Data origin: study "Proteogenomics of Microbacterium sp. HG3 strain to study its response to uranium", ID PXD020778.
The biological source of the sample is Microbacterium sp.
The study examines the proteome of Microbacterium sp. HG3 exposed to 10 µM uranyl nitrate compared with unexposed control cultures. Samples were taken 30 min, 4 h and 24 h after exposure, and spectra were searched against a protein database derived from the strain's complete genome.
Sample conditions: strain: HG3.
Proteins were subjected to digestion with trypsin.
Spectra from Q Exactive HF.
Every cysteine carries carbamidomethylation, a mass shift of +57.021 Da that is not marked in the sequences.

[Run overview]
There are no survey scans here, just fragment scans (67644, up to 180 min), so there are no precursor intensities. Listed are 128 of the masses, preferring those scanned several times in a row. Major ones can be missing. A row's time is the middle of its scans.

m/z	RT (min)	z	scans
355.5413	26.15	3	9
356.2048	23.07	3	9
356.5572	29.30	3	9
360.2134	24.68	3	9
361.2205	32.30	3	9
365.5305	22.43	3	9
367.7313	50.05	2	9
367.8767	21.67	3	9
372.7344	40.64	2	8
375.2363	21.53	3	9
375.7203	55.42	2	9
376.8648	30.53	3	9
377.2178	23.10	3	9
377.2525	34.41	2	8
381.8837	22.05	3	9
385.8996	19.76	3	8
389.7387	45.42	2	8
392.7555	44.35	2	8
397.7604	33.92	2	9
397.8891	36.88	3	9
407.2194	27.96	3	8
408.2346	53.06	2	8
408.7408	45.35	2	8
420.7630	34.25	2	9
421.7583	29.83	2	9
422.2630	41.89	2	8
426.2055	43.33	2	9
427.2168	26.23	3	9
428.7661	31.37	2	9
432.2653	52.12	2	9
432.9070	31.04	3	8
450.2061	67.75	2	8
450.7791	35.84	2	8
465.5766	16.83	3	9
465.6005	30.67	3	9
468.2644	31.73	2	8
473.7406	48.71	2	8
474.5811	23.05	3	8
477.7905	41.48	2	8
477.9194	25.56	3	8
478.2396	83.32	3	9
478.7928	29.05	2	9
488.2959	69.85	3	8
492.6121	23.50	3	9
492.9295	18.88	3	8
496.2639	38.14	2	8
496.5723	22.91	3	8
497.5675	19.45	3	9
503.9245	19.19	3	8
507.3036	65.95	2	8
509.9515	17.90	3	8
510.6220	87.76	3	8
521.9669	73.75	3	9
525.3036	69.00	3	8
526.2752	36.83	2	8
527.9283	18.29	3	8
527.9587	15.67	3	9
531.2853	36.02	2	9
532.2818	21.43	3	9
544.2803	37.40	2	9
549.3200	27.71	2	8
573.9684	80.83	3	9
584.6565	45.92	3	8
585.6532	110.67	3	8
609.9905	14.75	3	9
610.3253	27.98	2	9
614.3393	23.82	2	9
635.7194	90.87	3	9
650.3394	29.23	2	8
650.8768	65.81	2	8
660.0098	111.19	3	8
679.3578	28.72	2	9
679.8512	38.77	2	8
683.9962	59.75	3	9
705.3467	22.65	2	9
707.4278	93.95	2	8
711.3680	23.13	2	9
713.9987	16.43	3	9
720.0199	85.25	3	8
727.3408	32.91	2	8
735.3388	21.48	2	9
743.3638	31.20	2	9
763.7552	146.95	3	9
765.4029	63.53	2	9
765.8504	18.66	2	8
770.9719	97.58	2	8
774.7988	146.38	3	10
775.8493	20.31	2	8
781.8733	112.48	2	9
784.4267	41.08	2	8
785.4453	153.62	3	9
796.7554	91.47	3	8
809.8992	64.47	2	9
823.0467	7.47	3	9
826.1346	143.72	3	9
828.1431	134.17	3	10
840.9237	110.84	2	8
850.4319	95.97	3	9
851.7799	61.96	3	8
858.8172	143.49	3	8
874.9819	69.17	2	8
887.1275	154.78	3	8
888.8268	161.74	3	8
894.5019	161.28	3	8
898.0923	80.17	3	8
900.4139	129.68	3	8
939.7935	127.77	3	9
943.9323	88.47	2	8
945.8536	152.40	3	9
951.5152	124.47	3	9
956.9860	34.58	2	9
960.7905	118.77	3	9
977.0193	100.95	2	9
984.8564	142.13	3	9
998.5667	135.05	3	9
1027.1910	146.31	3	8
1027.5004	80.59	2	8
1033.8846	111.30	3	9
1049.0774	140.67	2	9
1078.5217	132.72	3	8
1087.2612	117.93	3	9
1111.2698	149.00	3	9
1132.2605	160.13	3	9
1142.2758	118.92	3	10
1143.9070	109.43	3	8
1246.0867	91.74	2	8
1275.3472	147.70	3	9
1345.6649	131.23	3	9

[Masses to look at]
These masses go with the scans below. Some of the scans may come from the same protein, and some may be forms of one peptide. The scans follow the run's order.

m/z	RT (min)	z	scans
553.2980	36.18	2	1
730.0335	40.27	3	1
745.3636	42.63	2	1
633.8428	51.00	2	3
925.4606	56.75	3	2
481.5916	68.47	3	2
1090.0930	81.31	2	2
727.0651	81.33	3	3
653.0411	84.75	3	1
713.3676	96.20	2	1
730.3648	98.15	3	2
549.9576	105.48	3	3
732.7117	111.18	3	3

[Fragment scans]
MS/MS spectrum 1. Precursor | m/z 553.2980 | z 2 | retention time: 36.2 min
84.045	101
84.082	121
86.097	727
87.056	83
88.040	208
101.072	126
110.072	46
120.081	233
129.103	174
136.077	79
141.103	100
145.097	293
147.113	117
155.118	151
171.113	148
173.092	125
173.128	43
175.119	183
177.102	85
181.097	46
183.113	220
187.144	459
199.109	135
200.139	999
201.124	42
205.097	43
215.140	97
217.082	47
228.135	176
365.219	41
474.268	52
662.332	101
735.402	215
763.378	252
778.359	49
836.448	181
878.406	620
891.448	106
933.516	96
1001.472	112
Peak labels:
  200.139 y(2)-H2O
  145.097 a(2)
  120.081 Imm-F
  735.402 y(7)
  836.448 y(8)
  129.103 y(1)-H2O
  173.092 b(2)
  84.082 Imm-K-NH3
  147.113 y(1)
  84.045 Imm-E-H2O
  933.516 y(9)
  201.124 y(2)-NH3
  365.219 y(3)
Best hit: TAPTAAEVFAK
Confidence: high
Protein: ROK family transcriptional regulator (PWF71_00820, A0AAJ5VBK7, Microbacterium maritypicum)

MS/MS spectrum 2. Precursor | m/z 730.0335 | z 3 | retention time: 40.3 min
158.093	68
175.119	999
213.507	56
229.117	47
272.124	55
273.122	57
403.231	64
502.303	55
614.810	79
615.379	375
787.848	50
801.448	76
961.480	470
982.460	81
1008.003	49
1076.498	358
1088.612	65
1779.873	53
Peak labels:
  175.119 y(1)
  961.480 y(8)
  615.379 y(5)
  1076.498 y(9)
  801.448 y(7)
  158.093 y(1)-NH3
  403.231 y(3)
  273.122 y(2)-NH3
  502.303 y(4)
  229.117 internal-ID
Best hit: SRRPESTNAIDCADLVIDR
Confidence: fairly high

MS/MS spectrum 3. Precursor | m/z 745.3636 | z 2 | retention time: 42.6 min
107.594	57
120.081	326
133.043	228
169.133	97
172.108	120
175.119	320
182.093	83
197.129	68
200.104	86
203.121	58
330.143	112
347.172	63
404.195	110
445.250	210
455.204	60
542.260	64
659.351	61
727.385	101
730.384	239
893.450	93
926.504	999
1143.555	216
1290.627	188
Peak labels:
  926.504 y(9)
  120.081 Imm-F
  175.119 y(1)
  730.384 y(7)
  133.043 Imm-C(cam)
  1143.555 y(11)
  445.250 y(4)
  1290.627 y(12)
  172.108 a(2)
  330.143 b(3)-NH3
  404.195 b(4)
  169.133 internal-PV-CO
  200.104 b(2)
  182.093 b(2)-H2O
  197.129 internal-PV
  347.172 b(3)
  659.351 y(6)
Best hit: QAFGCPVAVDNGVR
Confidence: high
Protein: ROK family transcriptional regulator (PWF71_00820, A0AAJ5VBK7, Microbacterium maritypicum)

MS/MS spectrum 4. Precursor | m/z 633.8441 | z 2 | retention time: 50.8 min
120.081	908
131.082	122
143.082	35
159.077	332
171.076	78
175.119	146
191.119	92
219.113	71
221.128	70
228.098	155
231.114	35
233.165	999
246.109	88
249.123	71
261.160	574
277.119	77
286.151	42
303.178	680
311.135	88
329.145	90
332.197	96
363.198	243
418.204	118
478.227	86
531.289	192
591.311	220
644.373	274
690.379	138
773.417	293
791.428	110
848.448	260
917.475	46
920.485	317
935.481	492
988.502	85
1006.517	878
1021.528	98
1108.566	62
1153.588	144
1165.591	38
Peak labels:
  233.165 a(2)
  120.081 Imm-F
  1006.517 y(10)
  261.160 b(2)
  935.481 y(9)
  773.417 y(7)-H2O
  848.448 y(8)
  363.198 y(3)
  591.311 y(5)
  175.119 y(1)
  1153.588 y(11)
  690.379 y(6)
  791.428 y(7)
  332.197 b(3)
  191.119 internal-FA-CO
  478.227 y(4)
  988.502 y(10)-H2O
  219.113 internal-FA
  917.475 y(9)-H2O
Best hit: IFASGTVLDTSR
Confidence: fairly high
Protein: L-lactate dehydrogenase (NMQ05_08265, A0ACD4BB00, Microbacterium maritypicum)
Another precursor seems to contribute: TGSTFEIIDQR, charge 2, m/z 633.82; its peaks: b(2) 159.077, b(3) 246.109, y(2) 303.178, y(3) 418.204, y(4) 531.289, y(5) 644.373, y(7) 920.485, y(8) 1021.528, y(9) 1108.566, y(10) 1165.591

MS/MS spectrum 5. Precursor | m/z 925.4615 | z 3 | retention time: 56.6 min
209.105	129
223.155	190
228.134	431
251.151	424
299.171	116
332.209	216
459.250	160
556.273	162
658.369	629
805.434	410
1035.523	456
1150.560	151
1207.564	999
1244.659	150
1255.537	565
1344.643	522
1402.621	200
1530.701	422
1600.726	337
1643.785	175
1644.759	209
Peak labels:
  1207.564 y(10)
  658.369 y(5)
  1344.643 y(11)
  1035.523 y(8)
  228.134 b(3)
  251.151 internal-HI
  1530.701 y(13)
  805.434 y(6)
  223.155 internal-HI-CO
  1643.785 y(14)
  556.273 b(7)-H2O
  459.250 internal-HAHI
  1150.560 y(9)
  1244.659 b(13)
  209.105 internal-HA
Best hit: AGVSTASVHAHIIGEHGDTEFPLWSR
Confidence: fairly high
Protein: L-lactate dehydrogenase (NMQ05_08265, A0ACD4BB00, Microbacterium maritypicum)

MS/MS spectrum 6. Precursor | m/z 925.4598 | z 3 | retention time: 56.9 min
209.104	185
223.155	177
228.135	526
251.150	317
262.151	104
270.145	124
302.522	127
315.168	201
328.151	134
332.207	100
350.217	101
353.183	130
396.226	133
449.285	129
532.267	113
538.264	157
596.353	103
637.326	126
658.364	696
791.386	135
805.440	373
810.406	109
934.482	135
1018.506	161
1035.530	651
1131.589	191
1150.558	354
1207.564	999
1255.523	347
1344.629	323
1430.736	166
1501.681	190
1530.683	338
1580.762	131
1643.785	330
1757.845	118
Same precursor as scan 5 and at about the same time. Shared peaks include scan 5's y(5), y(6), y(8), y(9), y(10), y(11), y(13) and y(14).
Peak labels:
  1207.564 y(10)
  658.364 y(5)
  1035.530 y(8)
  228.135 b(3)
  805.440 y(6)
  1150.558 y(9)
  1530.683 y(13)
  1643.785 y(14)
  1344.629 y(11)
  251.150 internal-HI
  315.168 b(4)
  1131.589 b(12)
  209.104 internal-HA
  223.155 internal-HI-CO
  1430.736 b(15)
  1018.506 b(11)
  934.482 y(7)
  810.406 b(9)
  262.151 y(2)
Best hit: AGVSTASVHAHIIGEHGDTEFPLWSR
Confidence: high
Protein: L-lactate dehydrogenase (NMQ05_08265, A0ACD4BB00, Microbacterium maritypicum)

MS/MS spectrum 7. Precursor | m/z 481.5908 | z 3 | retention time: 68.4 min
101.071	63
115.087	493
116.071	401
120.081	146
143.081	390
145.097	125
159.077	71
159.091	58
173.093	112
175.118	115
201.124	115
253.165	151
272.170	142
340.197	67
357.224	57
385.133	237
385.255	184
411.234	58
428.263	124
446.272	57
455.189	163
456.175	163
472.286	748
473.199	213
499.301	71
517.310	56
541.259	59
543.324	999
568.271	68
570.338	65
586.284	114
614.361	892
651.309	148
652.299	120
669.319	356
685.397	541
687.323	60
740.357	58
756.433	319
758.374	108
Peak labels:
  543.324 y(5)
  614.361 y(6)
  472.286 y(4)
  685.397 y(7)
  115.087 internal-AA-CO
  116.071 y(1)
  143.081 internal-AA
  669.319 b(7)-H2O
  756.433 y(8)
  385.133 b(4)-NH3
  473.199 b(5)
  385.255 y(3)
  456.175 b(5)-NH3
  455.189 b(5)-H2O
  272.170 y(2)
  145.097 internal-TA-CO
  428.263 internal-ASLR
  201.124 internal-SL
  586.284 b(6)
  173.093 internal-TA
  758.374 b(8)
  159.077 internal-SA
  568.271 b(6)-H2O
  101.071 a(1)
  687.323 b(7)
  740.357 b(8)-H2O
  357.224 internal-SLR
Best hit: QSADALTAAAASLRP
Confidence: high
Protein: L-lactate dehydrogenase (NMQ05_08265, A0ACD4BB00, Microbacterium maritypicum)

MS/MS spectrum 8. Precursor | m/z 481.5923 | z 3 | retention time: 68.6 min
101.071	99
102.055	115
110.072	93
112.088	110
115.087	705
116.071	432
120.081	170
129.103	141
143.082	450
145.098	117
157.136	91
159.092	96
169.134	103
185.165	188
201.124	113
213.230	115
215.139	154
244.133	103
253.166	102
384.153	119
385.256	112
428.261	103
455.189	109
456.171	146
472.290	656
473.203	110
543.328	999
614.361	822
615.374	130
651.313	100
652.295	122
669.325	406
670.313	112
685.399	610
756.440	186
The same precursor as scan 7 and at about the same time. Recurring here: scan 7's b(5), y(1), y(3), y(4), y(5), y(6), y(7) and y(8).
Peak labels:
  543.328 y(5)
  614.361 y(6)
  115.087 internal-AA-CO
  472.290 y(4)
  685.399 y(7)
  143.082 internal-AA
  116.071 y(1)
  669.325 b(7)-H2O
  756.440 y(8)
  215.139 internal-LT
  456.171 b(5)-NH3
  384.153 b(4)-H2O
  201.124 internal-SL
  670.313 b(7)-NH3
  385.256 y(3)
  473.203 b(5)
  112.088 Imm-R-NH3
  455.189 b(5)-H2O
  244.133 internal-TAA
  428.261 internal-ASLR
  101.071 a(1)
Best hit: QSADALTAAAASLRP
Confidence: high
Protein: L-lactate dehydrogenase (NMQ05_08265, A0ACD4BB00, Microbacterium maritypicum)

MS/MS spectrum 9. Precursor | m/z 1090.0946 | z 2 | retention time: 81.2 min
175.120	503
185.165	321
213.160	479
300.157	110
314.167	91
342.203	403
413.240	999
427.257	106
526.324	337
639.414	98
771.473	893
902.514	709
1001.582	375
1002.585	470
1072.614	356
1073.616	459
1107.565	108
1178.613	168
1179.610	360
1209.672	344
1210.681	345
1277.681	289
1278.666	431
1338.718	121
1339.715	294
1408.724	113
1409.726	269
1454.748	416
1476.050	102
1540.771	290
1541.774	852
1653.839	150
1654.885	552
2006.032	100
Peak labels:
  413.240 b(4)
  771.473 y(7)
  902.514 y(8)
  175.120 y(1)
  213.160 b(2)
  1002.585 y(9) M+1
  1073.616 y(10) M+1
  342.203 b(3)
  1001.582 y(9)
  1072.614 y(10)
  1210.681 y(11) M+1
  1209.672 y(11)
  526.324 b(5)
  185.165 a(2)
  1540.771 y(14)
  1277.681 b(12)
  1178.613 b(11)
  1653.839 y(15)
  1338.718 y(12)
  1408.724 b(13)
  300.157 internal-VEA
  1107.565 b(10)
  427.257 internal-EAIL
  639.414 b(6)
Best hit: IVEAILSDEHAVMPVSTVLR
Confidence: high
Protein: L-lactate dehydrogenase (NMQ05_08265, A0ACD4BB00, Microbacterium maritypicum)

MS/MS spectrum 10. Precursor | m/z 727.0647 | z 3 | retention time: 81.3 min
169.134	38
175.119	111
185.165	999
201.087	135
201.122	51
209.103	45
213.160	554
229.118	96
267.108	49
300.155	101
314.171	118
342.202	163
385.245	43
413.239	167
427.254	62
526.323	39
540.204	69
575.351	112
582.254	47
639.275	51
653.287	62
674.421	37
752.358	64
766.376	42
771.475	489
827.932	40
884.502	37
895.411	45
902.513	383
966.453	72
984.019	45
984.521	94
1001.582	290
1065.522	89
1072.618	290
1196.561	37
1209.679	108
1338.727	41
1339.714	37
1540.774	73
Same neutral mass as scan 9, in a different charge state and at about the same time. Shared peaks include scan 9's y(1), y(7), y(8), y(9), y(10), y(11), y(12) and y(14).
Peak labels:
  185.165 a(2)
  213.160 b(2)
  771.475 y(7)
  902.513 y(8)
  1072.618 y(10)
  1001.582 y(9)
  413.239 b(4)
  342.202 b(3)
  201.087 internal-EA
  314.171 internal-EAI
  575.351 y(5)
  175.119 y(1)
  1209.679 y(11)
  300.155 internal-VEA
  229.118 internal-VE
  984.521 y(18) 2+ M+1
  1540.774 y(14)
  427.254 internal-EAIL
  201.122 internal-LS
  267.108 internal-EH
  209.103 internal-HA
  984.019 y(18) 2+
  385.245 a(4)
  1338.727 y(12)
  526.323 b(5)
  674.421 y(6)
  884.502 y(8)-H2O
Best hit: IVEAILSDEHAVMPVSTVLR
Confidence: high
Protein: L-lactate dehydrogenase (NMQ05_08265, A0ACD4BB00, Microbacterium maritypicum)

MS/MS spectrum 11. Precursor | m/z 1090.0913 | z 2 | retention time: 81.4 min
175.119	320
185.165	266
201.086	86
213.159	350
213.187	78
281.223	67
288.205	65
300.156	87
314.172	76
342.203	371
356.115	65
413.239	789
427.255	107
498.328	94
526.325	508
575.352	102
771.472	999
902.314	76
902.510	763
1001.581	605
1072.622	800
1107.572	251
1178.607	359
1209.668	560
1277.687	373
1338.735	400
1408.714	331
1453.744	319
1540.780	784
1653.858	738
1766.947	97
Same neutral mass as scan 10, in a different charge state and at about the same time. The peaks in common include scan 10's y(5), y(7), y(8), y(9), y(10), y(11), y(12) and y(14).
Peak labels:
  771.472 y(7)
  1072.622 y(10)
  413.239 b(4)
  1540.780 y(14)
  902.510 y(8)
  1653.858 y(15)
  1001.581 y(9)
  1209.668 y(11)
  526.325 b(5)
  1338.735 y(12)
  1277.687 b(12)
  342.203 b(3)
  1178.607 b(11)
  213.159 b(2)
  1408.714 b(13)
  175.119 y(1)
  1453.744 y(13)
  185.165 a(2)
  1107.572 b(10)
  427.255 internal-EAIL
  575.352 y(5)
  1766.947 y(16)
  498.328 a(5)
  300.156 internal-VEA
  201.086 internal-EA
  314.172 internal-EAI
  288.205 y(2)
Best hit: IVEAILSDEHAVMPVSTVLR
Confidence: high
Protein: L-lactate dehydrogenase (NMQ05_08265, A0ACD4BB00, Microbacterium maritypicum)

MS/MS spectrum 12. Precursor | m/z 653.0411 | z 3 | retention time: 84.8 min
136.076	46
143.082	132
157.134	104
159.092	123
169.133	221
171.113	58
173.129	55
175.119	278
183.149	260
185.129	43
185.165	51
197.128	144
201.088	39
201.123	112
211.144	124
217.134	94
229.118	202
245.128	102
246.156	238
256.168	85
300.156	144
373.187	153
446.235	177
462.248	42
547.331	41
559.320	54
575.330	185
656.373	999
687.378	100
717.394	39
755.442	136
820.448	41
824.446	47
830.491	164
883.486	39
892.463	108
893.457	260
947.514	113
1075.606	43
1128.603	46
Peak labels:
  656.373 y(6)
  175.119 y(1)
  183.149 internal-LP-CO
  246.156 y(2)
  169.133 internal-VP-CO
  575.330 internal-PGHLGL
  446.235 y(4)
  830.491 b(9)
  373.187 internal-PFQ
  197.128 internal-VP
  755.442 y(7)
  143.082 b(2)
  211.144 internal-LP
  157.134 internal-AL-CO
  245.128 internal-PF
  217.134 internal-PF-CO
  256.168 b(3)
  171.113 internal-LG
  559.320 y(5)
  185.129 internal-AL
  462.248 internal-PGHLG
  201.088 internal-AE
Best hit: AALPGHLGLPFQVPIAEAR
Confidence: high
Protein: ROK family transcriptional regulator (PWF71_00820, A0AAJ5VBK7, Microbacterium maritypicum)

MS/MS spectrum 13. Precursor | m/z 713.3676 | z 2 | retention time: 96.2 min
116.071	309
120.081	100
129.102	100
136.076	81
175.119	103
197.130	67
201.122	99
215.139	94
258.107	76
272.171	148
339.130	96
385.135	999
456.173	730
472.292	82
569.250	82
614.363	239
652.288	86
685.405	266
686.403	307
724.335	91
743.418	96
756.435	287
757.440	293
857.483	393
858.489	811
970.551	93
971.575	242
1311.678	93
Compared with scan 7, this peptide measures about 17.03 Da lighter. The peaks in common include scan 7's y(1), y(2), y(4), y(6), y(7) and y(8). Shifted by that mass: that scan's b(5) to 456.173, b(6) to 569.250.
Peak labels:
  385.135 b(4)
  456.173 b(5)
  857.483 y(9)
  116.071 y(1)
  756.435 y(8)
  685.405 y(7)
  614.363 y(6)
  272.171 y(2)
  201.122 internal-SL
  215.139 internal-LT
  652.288 b(7)-H2O
  472.292 y(4)
  569.250 b(6)
  258.107 internal-ADA
  197.130 internal-LT-H2O
Best hit: (pyro)-QSADALTAAAASLRP
Confidence: high
Protein: L-lactate dehydrogenase (NMQ05_08265, A0ACD4BB00, Microbacterium maritypicum)

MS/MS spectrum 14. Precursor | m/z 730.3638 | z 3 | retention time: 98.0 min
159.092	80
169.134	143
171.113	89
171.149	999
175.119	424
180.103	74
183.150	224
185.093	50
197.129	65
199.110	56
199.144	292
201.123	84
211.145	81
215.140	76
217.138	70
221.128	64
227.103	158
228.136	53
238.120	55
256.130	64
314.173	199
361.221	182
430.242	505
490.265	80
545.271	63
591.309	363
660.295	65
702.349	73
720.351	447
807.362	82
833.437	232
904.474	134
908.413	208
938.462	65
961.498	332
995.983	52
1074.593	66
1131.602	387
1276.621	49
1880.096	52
Peak labels: no ion series assigned
Best hit: unidentified
Some peaks fit a peptide that may have been co-isolated: GTGLEGTILAPGTLTFDDPTGR, charge 3, m/z 730.37; its peaks: y(1) 175.119, y(4) 430.242, y(5) 545.271, y(6) 660.295, y(7) 807.362, y(8) 908.413, y(12) 1276.621

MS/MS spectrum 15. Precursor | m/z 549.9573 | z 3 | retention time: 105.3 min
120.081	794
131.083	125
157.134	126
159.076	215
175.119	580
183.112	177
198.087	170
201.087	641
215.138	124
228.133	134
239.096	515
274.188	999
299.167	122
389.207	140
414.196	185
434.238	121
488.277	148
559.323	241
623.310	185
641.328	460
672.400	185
Peak labels:
  274.188 y(2)
  120.081 Imm-F
  175.119 y(1)
  559.323 y(5)
  672.400 y(6)
  488.277 y(4)
  389.207 y(3)
  215.138 internal-TL
Best hit: FTLDELQEIAVDVR
Confidence: fairly high
Protein: L-lactate dehydrogenase (NMQ05_08265, A0ACD4BB00, Microbacterium maritypicum)

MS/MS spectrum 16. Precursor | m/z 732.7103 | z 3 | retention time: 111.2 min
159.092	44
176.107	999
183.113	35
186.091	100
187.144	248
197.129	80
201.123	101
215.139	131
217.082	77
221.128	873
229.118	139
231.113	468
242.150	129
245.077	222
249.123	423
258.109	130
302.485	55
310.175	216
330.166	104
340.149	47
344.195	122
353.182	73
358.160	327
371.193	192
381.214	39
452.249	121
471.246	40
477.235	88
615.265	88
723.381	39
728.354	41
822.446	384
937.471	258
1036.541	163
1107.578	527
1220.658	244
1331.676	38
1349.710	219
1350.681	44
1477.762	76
Against scan 15, the neutral mass is about 548.26 Da heavier. Shifted by that mass: scan 15's y(1) to 723.381 (y(6) here), y(2) to 822.446 (y(7) here), y(3) to 937.471 (y(8) here), y(4) to 1036.541 (y(9) here), y(5) to 1107.578 (y(10) here).
Peak labels:
  221.128 a(2)
  1107.578 y(10)
  231.113 b(2)-H2O
  249.123 b(2)
  822.446 y(7)
  358.160 internal-LDE
  937.471 y(8)
  187.144 internal-TL-CO
  1220.658 y(11)
  245.077 internal-DE
  1349.710 y(12)
  310.175 y(2)
  371.193 internal-ELQ
  1036.541 y(9)
  229.118 internal-LD
  215.139 internal-TL
  258.109 internal-QE
  242.150 internal-LQ
  344.195 b(3)-H2O
  452.249 y(4)
  330.166 internal-TLD
  201.123 internal-LD-CO
  477.235 b(4)
  197.129 internal-TL-H2O
  217.082 internal-DE-CO
  1477.762 y(13)
  353.182 internal-ELQ-H2O
  340.149 internal-LDE-H2O
  471.246 internal-LDEL
  381.214 y(3)
  723.381 y(6)
Best hit: FTLDELQEIAVDVRDAAYK
Confidence: high
Protein: L-lactate dehydrogenase (NMQ05_08265, A0ACD4BB00, Microbacterium maritypicum)

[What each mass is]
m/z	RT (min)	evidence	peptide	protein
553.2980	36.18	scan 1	TAPTAAEVFAK	ROK family transcriptional regulator (A0AAJ5VBK7)
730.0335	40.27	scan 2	SRRPESTNAIDCADLVIDR	-
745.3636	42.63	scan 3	QAFGCPVAVDNGVR	ROK family transcriptional regulator (A0AAJ5VBK7)
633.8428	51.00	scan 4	IFASGTVLDTSR	L-lactate dehydrogenase (A0ACD4BB00)
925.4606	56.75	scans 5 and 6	AGVSTASVHAHIIGEHGDTEFPLWSR	L-lactate dehydrogenase (A0ACD4BB00)
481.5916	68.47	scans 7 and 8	QSADALTAAAASLRP	L-lactate dehydrogenase (A0ACD4BB00)
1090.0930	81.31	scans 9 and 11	IVEAILSDEHAVMPVSTVLR	L-lactate dehydrogenase (A0ACD4BB00)
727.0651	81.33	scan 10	IVEAILSDEHAVMPVSTVLR	L-lactate dehydrogenase (A0ACD4BB00)
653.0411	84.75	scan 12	AALPGHLGLPFQVPIAEAR	ROK family transcriptional regulator (A0AAJ5VBK7)
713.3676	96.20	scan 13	(pyro)-QSADALTAAAASLRP	L-lactate dehydrogenase (A0ACD4BB00)
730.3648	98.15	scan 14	unknown	-
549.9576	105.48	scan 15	FTLDELQEIAVDVR	L-lactate dehydrogenase (A0ACD4BB00)
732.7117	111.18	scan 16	FTLDELQEIAVDVRDAAYK	L-lactate dehydrogenase (A0ACD4BB00)

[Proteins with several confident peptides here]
- Scans 1, 3 and 12: 3 peptides of ROK family transcriptional regulator (PWF71_00820, A0AAJ5VBK7, Microbacterium maritypicum). These scans cover residues 177-190, 257-267 and 321-339 of its 394 residues.
- Scans 4, 5, 6, 7, 8, 9, 10, 11, 13, 15 and 16: 6 peptides of L-lactate dehydrogenase (NMQ05_08265, A0ACD4BB00, Microbacterium maritypicum). These scans cover residues 144-155, 164-189, 208-226, 245-264 and 303-317 of its 317 residues.